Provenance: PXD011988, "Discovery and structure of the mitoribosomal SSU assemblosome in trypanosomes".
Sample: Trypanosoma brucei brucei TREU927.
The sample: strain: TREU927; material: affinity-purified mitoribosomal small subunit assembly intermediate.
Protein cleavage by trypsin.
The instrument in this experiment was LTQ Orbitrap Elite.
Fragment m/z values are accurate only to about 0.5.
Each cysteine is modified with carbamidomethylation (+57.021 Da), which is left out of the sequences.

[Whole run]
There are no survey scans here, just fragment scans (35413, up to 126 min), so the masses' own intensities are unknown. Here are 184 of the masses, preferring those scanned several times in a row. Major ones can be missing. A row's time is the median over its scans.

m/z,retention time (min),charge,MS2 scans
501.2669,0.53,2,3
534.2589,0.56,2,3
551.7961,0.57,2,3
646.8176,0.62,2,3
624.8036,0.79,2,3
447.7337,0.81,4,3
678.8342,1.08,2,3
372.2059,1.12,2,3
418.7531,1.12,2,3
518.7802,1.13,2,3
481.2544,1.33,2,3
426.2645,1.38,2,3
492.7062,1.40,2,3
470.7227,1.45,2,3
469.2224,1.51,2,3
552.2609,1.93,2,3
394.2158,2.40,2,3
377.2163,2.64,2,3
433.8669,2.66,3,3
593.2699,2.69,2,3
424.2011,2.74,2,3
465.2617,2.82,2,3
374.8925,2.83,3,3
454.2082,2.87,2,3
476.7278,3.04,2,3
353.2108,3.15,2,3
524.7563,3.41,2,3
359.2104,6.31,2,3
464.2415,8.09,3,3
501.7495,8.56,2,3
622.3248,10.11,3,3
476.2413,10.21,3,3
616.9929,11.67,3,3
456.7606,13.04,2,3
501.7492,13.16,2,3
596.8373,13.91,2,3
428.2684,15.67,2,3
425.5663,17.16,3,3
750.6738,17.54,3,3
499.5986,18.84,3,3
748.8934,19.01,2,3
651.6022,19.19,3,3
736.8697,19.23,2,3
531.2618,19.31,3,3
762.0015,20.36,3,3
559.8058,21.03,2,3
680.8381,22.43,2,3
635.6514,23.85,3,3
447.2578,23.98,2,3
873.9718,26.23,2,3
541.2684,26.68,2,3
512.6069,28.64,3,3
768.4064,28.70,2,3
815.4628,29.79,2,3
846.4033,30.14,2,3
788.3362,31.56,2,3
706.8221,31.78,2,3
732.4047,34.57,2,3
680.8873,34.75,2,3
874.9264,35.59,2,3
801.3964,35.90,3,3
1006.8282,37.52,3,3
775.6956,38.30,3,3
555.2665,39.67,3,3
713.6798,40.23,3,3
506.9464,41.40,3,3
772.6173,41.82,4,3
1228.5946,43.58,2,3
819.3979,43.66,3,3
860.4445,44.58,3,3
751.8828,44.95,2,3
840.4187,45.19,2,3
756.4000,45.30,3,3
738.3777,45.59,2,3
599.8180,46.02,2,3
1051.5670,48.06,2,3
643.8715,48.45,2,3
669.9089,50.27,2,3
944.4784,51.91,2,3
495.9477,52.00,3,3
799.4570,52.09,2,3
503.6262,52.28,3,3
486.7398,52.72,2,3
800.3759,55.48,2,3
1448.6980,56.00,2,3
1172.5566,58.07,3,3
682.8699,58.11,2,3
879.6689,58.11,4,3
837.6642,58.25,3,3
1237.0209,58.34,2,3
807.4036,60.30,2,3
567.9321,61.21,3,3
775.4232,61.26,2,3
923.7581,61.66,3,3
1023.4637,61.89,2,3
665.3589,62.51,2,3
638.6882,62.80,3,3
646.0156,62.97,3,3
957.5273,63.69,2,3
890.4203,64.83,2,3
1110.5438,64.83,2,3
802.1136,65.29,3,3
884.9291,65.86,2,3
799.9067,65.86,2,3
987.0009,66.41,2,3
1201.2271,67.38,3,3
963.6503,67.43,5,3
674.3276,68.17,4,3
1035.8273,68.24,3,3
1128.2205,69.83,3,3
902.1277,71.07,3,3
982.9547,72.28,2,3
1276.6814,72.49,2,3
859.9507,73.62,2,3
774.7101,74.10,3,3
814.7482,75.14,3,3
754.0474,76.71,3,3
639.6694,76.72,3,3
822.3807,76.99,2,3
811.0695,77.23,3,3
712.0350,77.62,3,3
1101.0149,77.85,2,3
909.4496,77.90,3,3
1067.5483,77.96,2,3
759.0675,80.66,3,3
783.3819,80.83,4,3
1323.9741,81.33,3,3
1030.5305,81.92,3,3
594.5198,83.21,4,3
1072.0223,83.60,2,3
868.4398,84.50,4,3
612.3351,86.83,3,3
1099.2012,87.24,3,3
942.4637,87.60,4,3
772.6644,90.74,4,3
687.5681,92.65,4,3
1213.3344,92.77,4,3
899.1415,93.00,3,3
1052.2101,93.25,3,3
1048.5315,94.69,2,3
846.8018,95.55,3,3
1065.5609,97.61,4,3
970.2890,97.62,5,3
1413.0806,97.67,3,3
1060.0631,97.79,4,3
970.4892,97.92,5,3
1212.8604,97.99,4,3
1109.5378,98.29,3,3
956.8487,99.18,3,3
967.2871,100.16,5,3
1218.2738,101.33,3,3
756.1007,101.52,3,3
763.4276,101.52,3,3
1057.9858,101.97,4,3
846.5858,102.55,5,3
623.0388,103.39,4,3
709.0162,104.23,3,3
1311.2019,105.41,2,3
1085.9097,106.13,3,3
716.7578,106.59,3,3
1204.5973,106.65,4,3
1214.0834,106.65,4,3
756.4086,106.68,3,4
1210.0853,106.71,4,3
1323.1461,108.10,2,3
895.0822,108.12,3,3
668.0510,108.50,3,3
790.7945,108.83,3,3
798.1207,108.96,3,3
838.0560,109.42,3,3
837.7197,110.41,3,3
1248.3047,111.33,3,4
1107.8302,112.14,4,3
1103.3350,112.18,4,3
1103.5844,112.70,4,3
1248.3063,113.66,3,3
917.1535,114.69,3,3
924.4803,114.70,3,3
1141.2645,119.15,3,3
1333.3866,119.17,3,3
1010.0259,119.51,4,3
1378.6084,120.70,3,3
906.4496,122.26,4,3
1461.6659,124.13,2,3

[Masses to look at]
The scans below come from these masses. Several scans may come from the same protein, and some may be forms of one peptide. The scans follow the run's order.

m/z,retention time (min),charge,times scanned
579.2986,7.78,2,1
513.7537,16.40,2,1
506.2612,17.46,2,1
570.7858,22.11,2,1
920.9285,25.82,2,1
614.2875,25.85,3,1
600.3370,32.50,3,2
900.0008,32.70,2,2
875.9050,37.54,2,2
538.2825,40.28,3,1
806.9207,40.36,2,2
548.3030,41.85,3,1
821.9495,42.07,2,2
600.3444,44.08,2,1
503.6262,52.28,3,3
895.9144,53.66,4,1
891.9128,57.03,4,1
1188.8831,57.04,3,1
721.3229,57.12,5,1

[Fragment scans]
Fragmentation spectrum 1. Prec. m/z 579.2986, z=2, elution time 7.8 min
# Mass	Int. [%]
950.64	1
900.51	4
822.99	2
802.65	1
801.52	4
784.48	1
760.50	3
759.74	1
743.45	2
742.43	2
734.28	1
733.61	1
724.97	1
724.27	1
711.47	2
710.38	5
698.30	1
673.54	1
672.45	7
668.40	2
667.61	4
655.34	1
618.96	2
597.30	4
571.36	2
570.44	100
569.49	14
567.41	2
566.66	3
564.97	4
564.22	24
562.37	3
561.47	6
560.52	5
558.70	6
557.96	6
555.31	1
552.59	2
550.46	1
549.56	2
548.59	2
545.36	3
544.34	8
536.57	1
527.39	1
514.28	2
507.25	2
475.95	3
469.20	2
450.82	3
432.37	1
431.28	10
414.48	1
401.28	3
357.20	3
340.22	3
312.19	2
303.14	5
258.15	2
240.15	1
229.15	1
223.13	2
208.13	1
Peak labels: {"258.15": "b2", "303.14": "y2", "340.22": "b3-NH3", "357.20": "b3", "401.28": "y6++", "431.28": "y3", "432.37": "y3 13C", "450.82": "y7++", "469.20": "b4-NH3", "544.34": "y4", "545.36": "y4 13C", "570.44": "precursor-H2O++", "597.30": "b5-NH3", "672.45": "y5", "673.54": "y5 13C", "710.38": "b6-NH3", "711.47": "b6-NH3 13C", "801.52": "y6", "802.65": "y6 13C", "900.51": "y7"}
Assignment: QEVEQLQQR (firm)
Protein: Methyltransferase (Tb11.02.2710, Q385R2)

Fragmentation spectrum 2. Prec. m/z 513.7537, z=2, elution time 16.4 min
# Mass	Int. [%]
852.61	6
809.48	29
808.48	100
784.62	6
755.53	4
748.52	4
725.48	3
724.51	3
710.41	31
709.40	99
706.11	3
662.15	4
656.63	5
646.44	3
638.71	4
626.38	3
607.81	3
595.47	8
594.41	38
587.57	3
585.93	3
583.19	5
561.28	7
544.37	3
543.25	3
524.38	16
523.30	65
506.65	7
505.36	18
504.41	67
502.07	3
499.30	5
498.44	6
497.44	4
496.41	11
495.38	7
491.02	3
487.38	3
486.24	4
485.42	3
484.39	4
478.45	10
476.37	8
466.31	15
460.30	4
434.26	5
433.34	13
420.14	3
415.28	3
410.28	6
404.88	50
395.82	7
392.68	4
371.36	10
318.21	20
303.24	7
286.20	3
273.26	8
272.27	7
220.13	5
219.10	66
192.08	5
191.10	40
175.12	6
Peak labels: {"175.12": "y1", "191.10": "a2", "219.10": "b2", "286.20": "y2-NH3", "303.24": "y2", "318.21": "b3", "404.88": "y7++", "415.28": "b4-H2O", "433.34": "b4", "466.31": "y3", "478.45": "y8++", "486.24": "b5-H2O", "504.41": "b5", "505.36": "b5 13C", "523.30": "y4", "524.38": "y4 13C", "543.25": "b6-H2O", "561.28": "b6", "594.41": "y5", "595.47": "y5 13C", "709.40": "y6", "710.41": "y6 13C", "724.51": "b7", "808.48": "y7", "809.48": "y7 13C"}
Assignment: AFVDAGYQR (firm)
Protein: Methyltransferase (Tb11.02.2710, Q385R2)

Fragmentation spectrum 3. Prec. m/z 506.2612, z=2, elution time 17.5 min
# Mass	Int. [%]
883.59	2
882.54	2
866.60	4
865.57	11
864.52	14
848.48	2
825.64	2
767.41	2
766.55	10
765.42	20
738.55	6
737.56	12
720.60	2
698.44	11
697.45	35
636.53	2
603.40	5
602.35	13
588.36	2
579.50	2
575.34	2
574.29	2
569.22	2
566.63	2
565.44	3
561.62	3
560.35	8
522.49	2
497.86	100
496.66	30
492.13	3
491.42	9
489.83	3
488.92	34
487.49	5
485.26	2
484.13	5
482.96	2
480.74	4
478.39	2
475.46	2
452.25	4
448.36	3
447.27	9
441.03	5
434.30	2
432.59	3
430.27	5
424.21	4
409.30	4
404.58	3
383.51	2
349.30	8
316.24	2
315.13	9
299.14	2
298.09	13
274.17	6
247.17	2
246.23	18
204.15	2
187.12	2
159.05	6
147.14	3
Peak labels: {"147.14": "y1", "298.09": "b2-NH3", "315.13": "b2", "349.30": "y6++", "424.21": "a3", "430.27": "y4-NH3", "434.30": "b3-H2O", "447.27": "y4", "448.36": "y4 13C", "452.25": "b3", "560.35": "y5", "565.44": "b4", "697.45": "y6", "698.44": "y6 13C"}
Assignment: WQHIGGWK (good)
Protein: Methyltransferase (Tb11.02.2710, Q385R2)

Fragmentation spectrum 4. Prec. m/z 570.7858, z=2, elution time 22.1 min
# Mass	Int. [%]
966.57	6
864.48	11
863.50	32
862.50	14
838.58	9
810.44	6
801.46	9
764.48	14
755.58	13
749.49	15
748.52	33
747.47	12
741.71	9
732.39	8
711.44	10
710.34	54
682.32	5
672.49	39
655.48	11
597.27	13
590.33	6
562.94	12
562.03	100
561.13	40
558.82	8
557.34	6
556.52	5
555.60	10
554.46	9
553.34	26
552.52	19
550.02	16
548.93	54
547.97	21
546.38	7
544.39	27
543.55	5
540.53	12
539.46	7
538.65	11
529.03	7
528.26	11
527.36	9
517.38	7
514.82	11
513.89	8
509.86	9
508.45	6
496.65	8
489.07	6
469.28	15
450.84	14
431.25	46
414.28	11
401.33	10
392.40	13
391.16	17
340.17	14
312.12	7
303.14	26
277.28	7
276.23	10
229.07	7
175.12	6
Compared with scan 1, this peptide measures about 17.03 Da lighter. Shared peaks include scan 1's y2, y3, y4, y5, y6, y6++ and y7++. Shifted by that mass: that scan's b3 to 340.17.
Peak labels: {"175.12": "y1", "303.14": "y2", "312.12": "a3", "340.17": "b3", "401.33": "y6++", "414.28": "y3-NH3", "431.25": "y3", "450.84": "y7++", "469.28": "b4", "527.36": "y4-NH3", "544.39": "y4", "562.03": "precursor-H2O++", "597.27": "b5", "672.49": "y5", "682.32": "a6", "710.34": "b6", "711.44": "b6 13C", "801.46": "y6", "810.44": "a7", "966.57": "b8"}
Assignment: (pyro)-QEVEQLQQR (firm)
Protein: Methyltransferase (Tb11.02.2710, Q385R2)

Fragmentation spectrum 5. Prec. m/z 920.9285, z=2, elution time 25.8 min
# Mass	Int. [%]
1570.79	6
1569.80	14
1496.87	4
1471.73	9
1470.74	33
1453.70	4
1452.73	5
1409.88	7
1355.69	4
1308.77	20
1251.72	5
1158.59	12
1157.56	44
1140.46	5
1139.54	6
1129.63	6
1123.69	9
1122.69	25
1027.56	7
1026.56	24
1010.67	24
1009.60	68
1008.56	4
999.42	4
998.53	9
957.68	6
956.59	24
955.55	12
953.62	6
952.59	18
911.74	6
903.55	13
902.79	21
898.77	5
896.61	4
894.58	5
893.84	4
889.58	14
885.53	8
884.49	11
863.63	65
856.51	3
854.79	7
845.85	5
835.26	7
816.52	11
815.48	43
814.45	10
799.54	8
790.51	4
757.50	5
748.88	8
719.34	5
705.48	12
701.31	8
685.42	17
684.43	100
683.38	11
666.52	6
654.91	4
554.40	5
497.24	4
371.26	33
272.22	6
Peak labels: {"272.22": "y2", "371.26": "y3", "654.91": "y12++", "666.52": "y6-H2O", "684.43": "y6", "685.42": "y6 13C", "701.31": "b8-H2O", "705.48": "y13++", "719.34": "b8", "748.88": "y14++", "790.51": "y15-H2O++", "799.54": "y15++", "814.45": "b9-H2O", "815.48": "y7", "816.52": "y7 13C", "863.63": "y17++", "889.58": "b10", "952.59": "y8", "953.62": "y8 13C", "998.53": "a11", "1008.56": "b11-H2O", "1009.60": "y9", "1010.67": "y9 13C", "1026.56": "b11", "1027.56": "b11 13C", "1122.69": "y10", "1123.69": "y10 13C", "1129.63": "a12", "1139.54": "b12-H2O", "1140.46": "b12-H2O 13C", "1157.56": "b12", "1158.59": "b12 13C", "1251.72": "y11", "1308.77": "y12", "1355.69": "b14", "1409.88": "y13", "1452.73": "b15-H2O", "1470.74": "b15", "1471.73": "b15 13C", "1496.87": "y14", "1569.80": "b16", "1570.79": "b16 13C"}
Assignment: DGATSTGEIGHMPTDVPR (firm)
Protein: Methyltransferase (Tb11.02.2710, Q385R2)

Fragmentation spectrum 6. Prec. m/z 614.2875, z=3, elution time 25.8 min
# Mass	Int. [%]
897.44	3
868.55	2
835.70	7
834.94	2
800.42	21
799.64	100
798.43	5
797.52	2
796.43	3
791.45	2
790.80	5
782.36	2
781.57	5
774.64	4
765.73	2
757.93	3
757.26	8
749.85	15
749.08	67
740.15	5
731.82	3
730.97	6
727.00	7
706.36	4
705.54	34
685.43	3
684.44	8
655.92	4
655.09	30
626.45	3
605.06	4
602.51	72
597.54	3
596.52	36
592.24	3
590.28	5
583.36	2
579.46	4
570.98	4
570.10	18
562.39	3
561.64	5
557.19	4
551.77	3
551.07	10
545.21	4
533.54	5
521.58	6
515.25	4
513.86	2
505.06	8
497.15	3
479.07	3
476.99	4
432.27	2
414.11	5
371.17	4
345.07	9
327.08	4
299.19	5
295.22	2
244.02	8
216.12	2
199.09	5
Same neutral mass as scan 5, at another charge and at about the same time. Shared peaks include scan 5's y3, y6, y12++, y13++, y14++ and y15++.
Peak labels: {"216.12": "a3", "244.02": "b3", "345.07": "b4", "371.17": "y3", "432.27": "b5", "515.25": "b6-H2O", "551.07": "y16-H2O+++", "590.28": "b7", "626.45": "y11++", "655.09": "y12++", "684.44": "y6", "685.43": "y6 13C", "705.54": "y13++", "749.08": "y14++", "799.64": "y15++", "834.94": "y16++"}
Assignment: DGATSTGEIGHMPTDVPR (firm)
Protein: Methyltransferase (Tb11.02.2710, Q385R2)

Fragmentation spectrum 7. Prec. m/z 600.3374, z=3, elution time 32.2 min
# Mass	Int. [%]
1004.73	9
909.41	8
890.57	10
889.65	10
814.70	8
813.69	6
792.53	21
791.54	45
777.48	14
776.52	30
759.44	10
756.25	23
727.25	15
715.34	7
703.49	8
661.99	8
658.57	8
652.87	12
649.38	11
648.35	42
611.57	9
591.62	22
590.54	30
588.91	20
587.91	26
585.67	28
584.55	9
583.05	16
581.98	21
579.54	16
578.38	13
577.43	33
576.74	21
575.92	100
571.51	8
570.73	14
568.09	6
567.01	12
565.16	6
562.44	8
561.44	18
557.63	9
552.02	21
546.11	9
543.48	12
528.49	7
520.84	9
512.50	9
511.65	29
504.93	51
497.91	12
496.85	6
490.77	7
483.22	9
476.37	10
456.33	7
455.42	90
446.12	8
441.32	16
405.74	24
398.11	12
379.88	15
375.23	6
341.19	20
Peak labels: {"455.42": "b8++", "504.93": "b9++", "561.44": "b5", "562.44": "b5 13C", "658.57": "b6", "727.25": "b13++", "776.52": "b14++", "791.54": "y7", "792.53": "y7 13C", "909.41": "b8", "1004.73": "y9"}
Assignment: RGSLFPHNVPLYAVTK (good)
Protein: Methyltransferase (Tb11.02.2710, Q385R2)

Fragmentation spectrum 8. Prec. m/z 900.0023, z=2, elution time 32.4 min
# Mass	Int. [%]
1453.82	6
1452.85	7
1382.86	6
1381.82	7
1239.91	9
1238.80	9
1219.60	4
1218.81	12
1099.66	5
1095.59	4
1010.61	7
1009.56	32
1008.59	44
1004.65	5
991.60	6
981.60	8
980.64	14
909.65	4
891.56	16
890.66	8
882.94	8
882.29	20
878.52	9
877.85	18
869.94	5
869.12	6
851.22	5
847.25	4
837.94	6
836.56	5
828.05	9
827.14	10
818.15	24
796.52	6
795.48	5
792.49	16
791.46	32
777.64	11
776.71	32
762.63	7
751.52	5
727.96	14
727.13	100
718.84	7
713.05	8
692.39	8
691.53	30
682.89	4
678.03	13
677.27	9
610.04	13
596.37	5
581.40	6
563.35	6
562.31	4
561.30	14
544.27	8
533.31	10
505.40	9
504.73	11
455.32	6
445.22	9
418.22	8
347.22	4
Same neutral mass as scan 7, in a different charge state and at about the same time. Shared peaks include scan 7's b5, b8, b13++, b14++, y7 and y9.
Peak labels: {"347.22": "y3", "418.22": "y4", "533.31": "a5", "544.27": "b5-NH3", "561.30": "b5", "562.31": "b5 13C", "563.35": "y5-H2O", "581.40": "y5", "610.04": "b11++", "691.53": "b12++", "727.13": "b13++", "776.71": "b14++", "791.46": "y7", "792.49": "y7 13C", "795.48": "b7", "827.14": "b15++", "890.66": "y8", "909.65": "b8", "980.64": "a9", "991.60": "b9-NH3", "1004.65": "y9", "1008.59": "b9", "1009.56": "b9 13C", "1218.81": "b11", "1238.80": "y11", "1381.82": "b12", "1382.86": "b12 13C", "1452.85": "b13", "1453.82": "b13 13C"}
Assignment: RGSLFPHNVPLYAVTK (firm)
Protein: Methyltransferase (Tb11.02.2710, Q385R2)

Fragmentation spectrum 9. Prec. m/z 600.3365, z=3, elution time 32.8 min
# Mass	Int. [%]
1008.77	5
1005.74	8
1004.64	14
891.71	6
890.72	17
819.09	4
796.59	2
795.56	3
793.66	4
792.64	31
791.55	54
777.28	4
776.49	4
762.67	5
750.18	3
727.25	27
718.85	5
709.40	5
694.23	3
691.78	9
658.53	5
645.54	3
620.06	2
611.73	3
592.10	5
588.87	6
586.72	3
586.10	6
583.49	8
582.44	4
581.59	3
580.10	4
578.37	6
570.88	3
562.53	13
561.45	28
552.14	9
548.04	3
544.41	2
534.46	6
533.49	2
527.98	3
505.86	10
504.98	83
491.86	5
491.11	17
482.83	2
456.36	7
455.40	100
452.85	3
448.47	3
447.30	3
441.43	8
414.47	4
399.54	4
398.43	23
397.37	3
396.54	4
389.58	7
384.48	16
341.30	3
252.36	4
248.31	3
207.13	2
The same neutral mass as scan 8, at another charge and at about the same time. The peaks in common include scan 8's b7, b9, b12++, b13++, b14++, y7, y8 and y9.
Peak labels: {"248.31": "y2", "398.43": "b7++", "414.47": "b4", "455.40": "b8++", "504.98": "b9++", "561.45": "b5", "562.53": "b5 13C", "620.06": "y11++", "658.53": "b6", "691.78": "b12++", "727.25": "b13++", "750.18": "y13++", "776.49": "b14++", "791.55": "y7", "792.64": "y7 13C", "795.56": "b7", "890.72": "y8", "891.71": "y8 13C", "1004.64": "y9", "1005.74": "y9 13C", "1008.77": "b9"}
Assignment: RGSLFPHNVPLYAVTK (firm)
Protein: Methyltransferase (Tb11.02.2710, Q385R2)

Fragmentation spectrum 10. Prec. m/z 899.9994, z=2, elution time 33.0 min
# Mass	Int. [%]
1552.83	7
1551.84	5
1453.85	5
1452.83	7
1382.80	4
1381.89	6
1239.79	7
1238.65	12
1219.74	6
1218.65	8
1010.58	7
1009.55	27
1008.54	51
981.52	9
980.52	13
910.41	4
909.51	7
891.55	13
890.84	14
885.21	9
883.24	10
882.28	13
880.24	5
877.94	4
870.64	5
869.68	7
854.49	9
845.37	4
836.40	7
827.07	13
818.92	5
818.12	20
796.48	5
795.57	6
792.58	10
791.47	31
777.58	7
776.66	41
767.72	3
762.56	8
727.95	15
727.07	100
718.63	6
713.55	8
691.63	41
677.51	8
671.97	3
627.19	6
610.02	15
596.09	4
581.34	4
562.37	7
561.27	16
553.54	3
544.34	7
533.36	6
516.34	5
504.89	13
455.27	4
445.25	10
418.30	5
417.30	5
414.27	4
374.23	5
Same neutral mass as scan 9, in a different charge state and at about the same time. Recurring here: that scan's b4, b5, b9, b9++, b12++, b13++, b14++ and y7.
Peak labels: {"414.27": "b4", "418.30": "y4", "504.89": "b9++", "533.36": "a5", "544.34": "b5-NH3", "561.27": "b5", "562.37": "b5 13C", "581.34": "y5", "610.02": "b11++", "691.63": "b12++", "727.07": "b13++", "776.66": "b14++", "791.47": "y7", "792.58": "y7 13C", "818.12": "b15-H2O++", "827.07": "b15++", "890.84": "precursor-H2O++", "909.51": "b8", "910.41": "b8 13C", "980.52": "a9", "1008.54": "b9", "1009.55": "b9 13C", "1218.65": "b11", "1219.74": "b11 13C", "1238.65": "y11", "1239.79": "y11 13C", "1452.83": "b13", "1453.85": "b13 13C", "1551.84": "b14"}
Assignment: RGSLFPHNVPLYAVTK (firm)
Protein: Methyltransferase (Tb11.02.2710, Q385R2)

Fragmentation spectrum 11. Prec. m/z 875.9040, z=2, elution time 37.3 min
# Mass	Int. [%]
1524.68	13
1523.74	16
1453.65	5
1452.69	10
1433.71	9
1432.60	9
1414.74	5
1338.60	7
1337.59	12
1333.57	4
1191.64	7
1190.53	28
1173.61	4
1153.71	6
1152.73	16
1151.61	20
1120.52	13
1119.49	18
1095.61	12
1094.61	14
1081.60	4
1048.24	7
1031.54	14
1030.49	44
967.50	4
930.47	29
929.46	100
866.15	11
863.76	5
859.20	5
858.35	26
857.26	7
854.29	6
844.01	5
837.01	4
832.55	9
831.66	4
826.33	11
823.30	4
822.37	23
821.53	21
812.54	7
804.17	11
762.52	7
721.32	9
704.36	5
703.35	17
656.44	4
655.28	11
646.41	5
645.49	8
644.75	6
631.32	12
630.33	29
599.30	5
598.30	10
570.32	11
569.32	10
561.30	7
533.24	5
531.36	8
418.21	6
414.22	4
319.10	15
Peak labels: {"319.10": "y3", "414.22": "b4", "418.21": "y4", "531.36": "y5", "533.24": "a5", "561.30": "b5", "703.35": "y7", "721.32": "b6", "762.52": "y14++", "804.17": "b7-H2O", "822.37": "b7", "823.30": "b7 13C", "826.33": "y15++", "832.55": "y8", "929.46": "y9", "930.47": "y9 13C", "1030.49": "y10", "1031.54": "y10 13C", "1173.61": "y11-NH3", "1190.53": "y11", "1191.64": "y11 13C", "1333.57": "b12", "1337.59": "y12", "1338.60": "y12 13C", "1414.74": "b13-H2O", "1432.60": "b13", "1433.71": "b13 13C", "1452.69": "y13", "1453.65": "y13 13C", "1523.74": "y14", "1524.68": "y14 13C"}
Assignment: VQADFCTPEGDLVSGR (firm)
Protein: Methyltransferase (Tb11.02.2710, Q385R2)

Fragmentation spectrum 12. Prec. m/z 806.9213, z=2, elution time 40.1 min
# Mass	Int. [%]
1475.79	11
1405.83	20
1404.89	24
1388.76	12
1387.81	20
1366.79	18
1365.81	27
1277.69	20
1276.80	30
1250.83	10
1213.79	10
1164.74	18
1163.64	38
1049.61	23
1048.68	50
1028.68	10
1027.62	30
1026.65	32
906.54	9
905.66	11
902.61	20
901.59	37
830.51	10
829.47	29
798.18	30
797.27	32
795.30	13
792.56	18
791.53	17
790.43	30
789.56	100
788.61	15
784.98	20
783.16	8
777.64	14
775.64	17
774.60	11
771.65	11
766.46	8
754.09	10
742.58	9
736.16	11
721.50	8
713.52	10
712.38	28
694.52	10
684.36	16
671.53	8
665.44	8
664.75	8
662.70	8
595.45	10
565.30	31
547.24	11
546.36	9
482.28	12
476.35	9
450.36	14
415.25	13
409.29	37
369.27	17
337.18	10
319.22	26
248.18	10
Peak labels: {"248.18": "y2", "319.22": "b3-H2O", "337.18": "b3", "450.36": "b4", "476.35": "y4", "565.30": "b5", "684.36": "a6", "712.38": "b6", "713.52": "b6 13C", "792.56": "b7-NH3", "901.59": "y8", "902.61": "y8 13C", "1048.68": "y9", "1049.61": "y9 13C", "1163.64": "y10", "1164.74": "y10 13C", "1250.83": "b11", "1276.80": "y11", "1277.69": "y11 13C", "1365.81": "b12", "1366.79": "b12 13C", "1387.81": "y12-NH3", "1388.76": "y12-NH3 13C", "1404.89": "y12", "1405.83": "y12 13C", "1475.79": "y13"}
Assignment: HAQIDFPNTLLDTK (firm)
Protein: Methyltransferase (Tb11.02.2710, Q385R2)

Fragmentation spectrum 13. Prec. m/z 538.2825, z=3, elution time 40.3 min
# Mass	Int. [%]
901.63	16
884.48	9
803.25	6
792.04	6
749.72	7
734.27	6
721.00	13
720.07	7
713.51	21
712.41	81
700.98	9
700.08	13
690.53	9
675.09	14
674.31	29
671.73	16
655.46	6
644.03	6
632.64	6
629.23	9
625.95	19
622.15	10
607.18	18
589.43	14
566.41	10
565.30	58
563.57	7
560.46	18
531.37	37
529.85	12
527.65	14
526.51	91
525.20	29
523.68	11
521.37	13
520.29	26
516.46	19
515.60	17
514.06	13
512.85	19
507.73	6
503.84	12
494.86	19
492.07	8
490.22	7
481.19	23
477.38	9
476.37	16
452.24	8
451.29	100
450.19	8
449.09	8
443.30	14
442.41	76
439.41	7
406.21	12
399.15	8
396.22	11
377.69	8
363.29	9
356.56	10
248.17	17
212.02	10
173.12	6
Same neutral mass as scan 12, at another charge and at about the same time. The peaks in common include that scan's b5, b6, y2, y4 and y8.
Peak labels: {"248.17": "y2", "363.29": "y3", "396.22": "b7-H2O++", "442.41": "y8-H2O++", "451.29": "y8++", "476.37": "y4", "503.84": "b9-H2O++", "512.85": "b9++", "560.46": "b10-H2O++", "565.30": "b5", "566.41": "b5 13C", "589.43": "y5", "625.95": "b11++", "690.53": "y6", "712.41": "b6", "713.51": "b6 13C", "901.63": "y8"}
Assignment: HAQIDFPNTLLDTK (firm)
Protein: Methyltransferase (Tb11.02.2710, Q385R2)

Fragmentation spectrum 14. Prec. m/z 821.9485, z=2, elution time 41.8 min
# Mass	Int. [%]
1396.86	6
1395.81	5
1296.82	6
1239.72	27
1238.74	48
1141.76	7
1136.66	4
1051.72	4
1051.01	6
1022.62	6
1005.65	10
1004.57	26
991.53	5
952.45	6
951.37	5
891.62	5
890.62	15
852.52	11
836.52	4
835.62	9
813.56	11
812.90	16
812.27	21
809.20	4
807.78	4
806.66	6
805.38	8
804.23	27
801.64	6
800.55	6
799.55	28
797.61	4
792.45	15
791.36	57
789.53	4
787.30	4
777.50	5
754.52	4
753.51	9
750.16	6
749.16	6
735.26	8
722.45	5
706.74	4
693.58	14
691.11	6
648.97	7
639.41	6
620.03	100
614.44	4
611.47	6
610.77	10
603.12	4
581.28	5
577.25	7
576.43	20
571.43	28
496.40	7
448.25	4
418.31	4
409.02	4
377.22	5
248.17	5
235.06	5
Relative to scan 10, the neutral mass is about 156.10 Da lighter. Shared peaks include scan 10's y4, y5, y7 and y11. Moved by the same mass: scan 10's b8 to 753.51 (b7 here), b9 to 852.52 (b8 here), b13 to 1296.82 (b12 here), b14 to 1395.81 (b13 here).
Peak labels: {"248.17": "y2", "418.31": "y4", "571.43": "y10++", "581.28": "y5", "611.47": "a6", "620.03": "y11++", "639.41": "b6", "693.58": "y12++", "753.51": "b7", "754.52": "b7 13C", "791.36": "y7", "792.45": "y7 13C", "812.90": "precursor-H2O++", "835.62": "b8-NH3", "836.52": "b8-NH3 13C", "852.52": "b8", "890.62": "y8", "891.62": "y8 13C", "1004.57": "y9", "1005.65": "y9 13C", "1141.76": "y10", "1238.74": "y11", "1239.72": "y11 13C", "1296.82": "b12", "1395.81": "b13"}
Assignment: GSLFPHNVPLYAVTK (firm)
Protein: Methyltransferase (Tb11.02.2710, Q385R2)

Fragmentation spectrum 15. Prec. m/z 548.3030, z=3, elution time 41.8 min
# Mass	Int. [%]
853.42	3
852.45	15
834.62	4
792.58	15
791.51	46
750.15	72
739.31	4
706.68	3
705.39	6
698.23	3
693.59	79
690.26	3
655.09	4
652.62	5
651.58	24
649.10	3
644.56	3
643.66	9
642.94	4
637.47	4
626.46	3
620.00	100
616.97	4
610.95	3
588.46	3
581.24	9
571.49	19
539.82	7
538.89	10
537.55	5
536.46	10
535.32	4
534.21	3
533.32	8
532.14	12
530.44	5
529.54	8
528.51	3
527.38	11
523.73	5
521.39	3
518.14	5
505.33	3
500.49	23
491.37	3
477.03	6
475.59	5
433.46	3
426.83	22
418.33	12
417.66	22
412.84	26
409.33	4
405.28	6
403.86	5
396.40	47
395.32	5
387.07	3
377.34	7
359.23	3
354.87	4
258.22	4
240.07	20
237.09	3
Same neutral mass as scan 14, at another charge and at about the same time. Shared peaks include that scan's b8, y4, y5, y7, y10++, y11++ and y12++.
Peak labels: {"240.07": "b3-H2O", "258.22": "b3", "396.40": "y7++", "405.28": "b4", "417.66": "b8-H2O++", "418.33": "y4", "426.83": "b8++", "500.49": "y13+++", "529.54": "y14+++", "532.14": "b10++", "571.49": "y10++", "581.24": "y5", "620.00": "y11++", "693.59": "y12++", "750.15": "y13++", "791.51": "y7", "792.58": "y7 13C", "852.45": "b8", "853.42": "b8 13C"}
Assignment: GSLFPHNVPLYAVTK (firm)
Protein: Methyltransferase (Tb11.02.2710, Q385R2)

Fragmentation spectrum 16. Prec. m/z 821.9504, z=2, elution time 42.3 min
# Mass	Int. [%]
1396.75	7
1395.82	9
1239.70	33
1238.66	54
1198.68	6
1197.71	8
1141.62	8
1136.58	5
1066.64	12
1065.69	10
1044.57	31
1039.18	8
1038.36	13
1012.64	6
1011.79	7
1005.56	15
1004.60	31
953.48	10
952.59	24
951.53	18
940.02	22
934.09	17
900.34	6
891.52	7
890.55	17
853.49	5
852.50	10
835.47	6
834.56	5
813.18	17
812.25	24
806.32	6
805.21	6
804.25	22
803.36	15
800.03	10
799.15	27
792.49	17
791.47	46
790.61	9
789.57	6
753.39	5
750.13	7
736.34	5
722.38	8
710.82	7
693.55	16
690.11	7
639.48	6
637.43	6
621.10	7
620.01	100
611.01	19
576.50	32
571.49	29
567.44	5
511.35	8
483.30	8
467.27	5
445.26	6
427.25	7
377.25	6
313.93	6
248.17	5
The same neutral mass as scan 15, at another charge and at about the same time. Recurring here: scan 15's b8, y7, y10++, y11++, y12++ and y13++.
Peak labels: {"248.17": "y2", "377.25": "a4", "571.49": "y10++", "611.01": "y11-H2O++", "620.01": "y11++", "639.48": "b6", "693.55": "y12++", "736.34": "b7-NH3", "750.13": "y13++", "753.39": "b7", "791.47": "y7", "792.49": "y7 13C", "834.56": "b8-H2O", "835.47": "b8-NH3", "852.50": "b8", "853.49": "b8 13C", "890.55": "y8", "891.52": "y8 13C", "1004.60": "y9", "1005.56": "y9 13C", "1044.57": "b10-H2O", "1141.62": "y10", "1197.71": "a11", "1238.66": "y11", "1239.70": "y11 13C", "1395.82": "b13", "1396.75": "b13 13C"}
Assignment: GSLFPHNVPLYAVTK (firm)
Protein: Methyltransferase (Tb11.02.2710, Q385R2)

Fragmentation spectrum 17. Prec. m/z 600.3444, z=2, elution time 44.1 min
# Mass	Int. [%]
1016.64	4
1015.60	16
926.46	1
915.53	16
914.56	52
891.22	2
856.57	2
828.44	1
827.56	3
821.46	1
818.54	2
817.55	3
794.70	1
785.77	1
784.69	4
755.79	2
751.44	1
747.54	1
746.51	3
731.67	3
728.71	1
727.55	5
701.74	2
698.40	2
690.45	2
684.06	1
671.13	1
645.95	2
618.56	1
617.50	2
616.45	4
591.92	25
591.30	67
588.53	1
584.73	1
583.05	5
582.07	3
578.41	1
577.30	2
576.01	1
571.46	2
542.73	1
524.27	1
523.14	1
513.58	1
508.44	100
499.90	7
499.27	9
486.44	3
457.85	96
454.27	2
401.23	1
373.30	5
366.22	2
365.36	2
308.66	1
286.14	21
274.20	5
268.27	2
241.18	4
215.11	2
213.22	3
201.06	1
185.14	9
Peak labels: {"185.14": "b2", "274.20": "y2", "286.14": "b3", "373.30": "y3", "457.85": "y8++", "486.44": "y4", "499.27": "y9-H2O++", "508.44": "y9++", "591.30": "precursor-H2O++", "746.51": "y6", "747.54": "y6 13C", "817.55": "y7", "818.54": "y7 13C", "827.56": "b8", "828.44": "b8 13C", "914.56": "y8", "915.53": "y8 13C", "1015.60": "y9", "1016.64": "y9 13C"}
Assignment: AITPAEMLVVR (firm)
Protein: Methyltransferase (Tb11.02.2710, Q385R2)

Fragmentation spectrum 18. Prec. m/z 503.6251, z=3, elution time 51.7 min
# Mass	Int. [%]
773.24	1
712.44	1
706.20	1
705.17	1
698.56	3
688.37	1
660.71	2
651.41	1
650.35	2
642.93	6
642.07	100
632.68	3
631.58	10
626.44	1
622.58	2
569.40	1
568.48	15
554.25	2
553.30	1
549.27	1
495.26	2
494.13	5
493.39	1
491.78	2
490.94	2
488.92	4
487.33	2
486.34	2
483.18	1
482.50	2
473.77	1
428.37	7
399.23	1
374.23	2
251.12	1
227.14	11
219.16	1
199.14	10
Peak labels: {"199.14": "a2", "227.14": "b2", "428.37": "y11+++", "568.48": "y10++", "642.07": "y11++", "650.35": "y6", "698.56": "y12++"}
Assignment: LIFPLQFPPATHK (firm)
Protein: Methyltransferase (Tb11.02.2710, Q385R2)

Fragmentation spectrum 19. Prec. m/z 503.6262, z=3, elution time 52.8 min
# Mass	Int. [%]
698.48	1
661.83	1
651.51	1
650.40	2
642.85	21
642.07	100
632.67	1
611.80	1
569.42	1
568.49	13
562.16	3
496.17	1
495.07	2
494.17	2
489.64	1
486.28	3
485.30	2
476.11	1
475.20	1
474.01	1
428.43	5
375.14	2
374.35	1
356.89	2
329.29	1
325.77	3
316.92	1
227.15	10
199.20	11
The same precursor as scan 18. Recurring here: that scan's b2, y6, y10++, y11++ and y11+++.
Peak labels: {"199.20": "a2", "227.15": "b2", "325.77": "y6++", "428.43": "y11+++", "568.49": "y10++", "642.07": "y11++", "650.40": "y6"}
Assignment: LIFPLQFPPATHK (good)
Protein: Methyltransferase (Tb11.02.2710, Q385R2)

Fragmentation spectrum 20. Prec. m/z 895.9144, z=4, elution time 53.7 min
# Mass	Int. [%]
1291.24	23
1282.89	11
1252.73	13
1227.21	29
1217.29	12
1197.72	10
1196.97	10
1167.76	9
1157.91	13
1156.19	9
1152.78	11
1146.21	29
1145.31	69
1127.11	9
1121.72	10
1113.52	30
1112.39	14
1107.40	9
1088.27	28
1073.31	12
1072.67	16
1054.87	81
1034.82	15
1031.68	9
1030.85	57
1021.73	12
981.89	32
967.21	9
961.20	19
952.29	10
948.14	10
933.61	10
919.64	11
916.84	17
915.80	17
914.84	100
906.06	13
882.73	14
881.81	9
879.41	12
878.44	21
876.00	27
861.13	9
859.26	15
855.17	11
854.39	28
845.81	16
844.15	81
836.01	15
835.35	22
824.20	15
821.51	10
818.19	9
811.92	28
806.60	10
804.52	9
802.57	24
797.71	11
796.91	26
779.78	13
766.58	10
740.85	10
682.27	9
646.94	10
Peak labels: {"646.94": "b11++", "682.27": "b6", "854.39": "b8", "981.89": "y17++", "1030.85": "y18++", "1088.27": "y19++", "1145.31": "y20++"}
Assignment: HSTVEQTAM(ox)QYNDPMSLVEMPDDGLTREELK (fair) or HSTVEQTAMQYNDPMSLVEM(ox)PDDGLTREELK (speculative) or HSTVEQTAMQYNDPM(ox)SLVEMPDDGLTREELK (speculative)
Protein: Methyltransferase (Tb11.02.2710, Q385R2)

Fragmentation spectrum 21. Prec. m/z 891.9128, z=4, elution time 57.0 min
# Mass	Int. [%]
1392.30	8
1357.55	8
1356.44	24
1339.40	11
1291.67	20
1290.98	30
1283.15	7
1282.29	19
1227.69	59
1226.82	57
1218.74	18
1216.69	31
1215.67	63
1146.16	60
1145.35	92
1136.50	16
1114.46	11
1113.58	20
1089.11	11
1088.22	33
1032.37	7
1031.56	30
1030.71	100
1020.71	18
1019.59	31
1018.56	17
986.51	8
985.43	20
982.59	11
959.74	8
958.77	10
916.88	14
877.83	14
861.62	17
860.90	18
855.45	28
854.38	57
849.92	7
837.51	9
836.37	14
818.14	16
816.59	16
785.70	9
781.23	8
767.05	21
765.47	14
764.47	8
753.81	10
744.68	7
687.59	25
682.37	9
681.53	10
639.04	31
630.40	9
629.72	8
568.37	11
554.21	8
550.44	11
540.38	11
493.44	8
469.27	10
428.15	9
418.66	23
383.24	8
Peak labels: {"493.44": "b9++", "554.21": "b5", "639.04": "b11++", "687.59": "y18+++", "767.05": "y13++", "816.59": "y14++", "836.37": "b8-H2O", "837.51": "b8-H2O 13C", "854.38": "b8", "855.45": "b8 13C", "860.90": "y22+++", "916.88": "y16++", "985.43": "b9", "986.51": "b9 13C", "1030.71": "y18++", "1088.22": "y19++", "1113.58": "b10", "1114.46": "b10 13C", "1145.35": "y20++", "1226.82": "y21++", "1290.98": "y22++", "1339.40": "b24++", "1356.44": "y23++"}
Assignment: HSTVEQTAMQYNDPMSLVEMPDDGLTREELK (good)
Protein: Methyltransferase (Tb11.02.2710, Q385R2)

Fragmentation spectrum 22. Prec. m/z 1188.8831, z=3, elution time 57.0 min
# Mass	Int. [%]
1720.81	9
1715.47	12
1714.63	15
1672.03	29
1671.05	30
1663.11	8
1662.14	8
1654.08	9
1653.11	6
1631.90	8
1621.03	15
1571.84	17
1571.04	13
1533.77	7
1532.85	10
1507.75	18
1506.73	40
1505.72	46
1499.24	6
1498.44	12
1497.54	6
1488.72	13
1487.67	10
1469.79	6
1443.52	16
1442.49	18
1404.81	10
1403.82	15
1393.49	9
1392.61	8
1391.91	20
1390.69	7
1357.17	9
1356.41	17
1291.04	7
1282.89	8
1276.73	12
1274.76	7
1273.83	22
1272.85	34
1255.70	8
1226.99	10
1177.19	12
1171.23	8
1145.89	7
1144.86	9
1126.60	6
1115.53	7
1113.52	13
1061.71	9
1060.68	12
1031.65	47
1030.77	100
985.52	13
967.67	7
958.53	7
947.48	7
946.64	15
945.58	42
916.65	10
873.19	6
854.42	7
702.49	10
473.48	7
Same neutral mass as scan 21, at another charge and at about the same time. The peaks in common include scan 21's b8, b9, b10, y16++, y18++, y21++ and y23++.
Peak labels: {"473.48": "y8++", "702.49": "y12++", "854.42": "b8", "873.19": "y15++", "916.65": "y16++", "945.58": "y8", "946.64": "y8 13C", "958.53": "b17-H2O++", "967.67": "b17++", "985.52": "b9", "1030.77": "y18++", "1060.68": "y9", "1061.71": "y9 13C", "1113.52": "b10", "1226.99": "y21++", "1255.70": "y11-NH3", "1272.85": "y11", "1273.83": "y11 13C", "1276.73": "b11", "1356.41": "y23++", "1390.69": "b12", "1391.91": "y24++", "1403.82": "y12", "1404.81": "y12 13C", "1442.49": "y25++", "1487.67": "b13-H2O", "1488.72": "b13-NH3", "1505.72": "b13", "1506.73": "b13 13C", "1532.85": "y13", "1533.77": "y13 13C", "1571.04": "y27++", "1631.90": "y14", "1671.05": "y29++", "1714.63": "y30++"}
Assignment: HSTVEQTAMQYNDPMSLVEMPDDGLTREELK (firm)
Protein: Methyltransferase (Tb11.02.2710, Q385R2)

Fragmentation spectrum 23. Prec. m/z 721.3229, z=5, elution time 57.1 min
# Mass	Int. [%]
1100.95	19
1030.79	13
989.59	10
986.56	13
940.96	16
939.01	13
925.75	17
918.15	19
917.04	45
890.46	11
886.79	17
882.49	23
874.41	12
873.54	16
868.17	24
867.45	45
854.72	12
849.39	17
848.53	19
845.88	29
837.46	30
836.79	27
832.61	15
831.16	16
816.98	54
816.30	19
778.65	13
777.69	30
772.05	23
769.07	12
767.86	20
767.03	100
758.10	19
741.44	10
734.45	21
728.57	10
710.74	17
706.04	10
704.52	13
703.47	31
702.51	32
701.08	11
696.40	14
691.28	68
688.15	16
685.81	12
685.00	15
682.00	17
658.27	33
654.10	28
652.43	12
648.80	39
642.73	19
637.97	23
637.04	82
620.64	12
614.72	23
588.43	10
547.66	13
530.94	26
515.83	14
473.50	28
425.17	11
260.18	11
Against scan 22, this peptide measures about 37.95 Da heavier. The peaks in common include scan 22's y8++, y12++ and y18++. Shifted by that mass, divided by the ion's charge: that scan's b17++ to 986.56.
Peak labels: {"260.18": "y2", "425.17": "b4", "473.50": "y8++", "530.94": "y9++", "588.43": "y10++", "637.04": "y11++", "702.51": "y12++", "767.03": "y13++", "837.46": "b8-NH3", "940.96": "y24+++", "986.56": "b17++", "1030.79": "y18++"}
Assignment: HSTVEQTAMQYNDPMSLVEMPDDGLTREELK plus a calcium ion in place of two protons (+37.947 Da), site not determined (good)
Protein: Methyltransferase (Tb11.02.2710, Q385R2)

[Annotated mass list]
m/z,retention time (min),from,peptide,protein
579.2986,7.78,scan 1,QEVEQLQQR,Methyltransferase (Q385R2)
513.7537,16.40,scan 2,AFVDAGYQR,Methyltransferase (Q385R2)
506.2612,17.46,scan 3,WQHIGGWK,Methyltransferase (Q385R2)
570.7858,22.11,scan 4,(pyro)-QEVEQLQQR,Methyltransferase (Q385R2)
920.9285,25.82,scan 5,DGATSTGEIGHMPTDVPR,Methyltransferase (Q385R2)
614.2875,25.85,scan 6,DGATSTGEIGHMPTDVPR,Methyltransferase (Q385R2)
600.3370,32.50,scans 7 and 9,RGSLFPHNVPLYAVTK,Methyltransferase (Q385R2)
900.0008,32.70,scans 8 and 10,RGSLFPHNVPLYAVTK,Methyltransferase (Q385R2)
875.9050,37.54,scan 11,VQADFCTPEGDLVSGR,Methyltransferase (Q385R2)
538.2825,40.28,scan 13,HAQIDFPNTLLDTK,Methyltransferase (Q385R2)
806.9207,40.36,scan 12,HAQIDFPNTLLDTK,Methyltransferase (Q385R2)
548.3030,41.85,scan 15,GSLFPHNVPLYAVTK,Methyltransferase (Q385R2)
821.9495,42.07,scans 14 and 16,GSLFPHNVPLYAVTK,Methyltransferase (Q385R2)
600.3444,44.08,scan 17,AITPAEMLVVR,Methyltransferase (Q385R2)
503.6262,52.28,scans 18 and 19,LIFPLQFPPATHK,Methyltransferase (Q385R2)
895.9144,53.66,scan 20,HSTVEQTAM(ox)QYNDPMSLVEMPDDGLTREELK (site uncertain),Methyltransferase (Q385R2)
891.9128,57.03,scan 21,HSTVEQTAMQYNDPMSLVEMPDDGLTREELK,Methyltransferase (Q385R2)
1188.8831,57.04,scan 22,HSTVEQTAMQYNDPMSLVEMPDDGLTREELK,Methyltransferase (Q385R2)
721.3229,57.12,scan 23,"HSTVEQTAMQYNDPMSLVEMPDDGLTREELK and a calcium ion in place of two protons (+37.947 Da), position not fixed by the fragments",Methyltransferase (Q385R2)

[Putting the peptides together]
- Scans 1, 2, 3, 4, 5, 6, 7, 8, 9, 10, 11, 12, 13, 14, 15, 16, 17, 18, 19, 20, 21, 22 and 23: 11 peptides of Methyltransferase (Tb11.02.2710, Q385R2). These scans cover residues 736-753, 765-777, 781-789, 792-811, 832-847, 867-874 and 881-941 of its 1041 residues.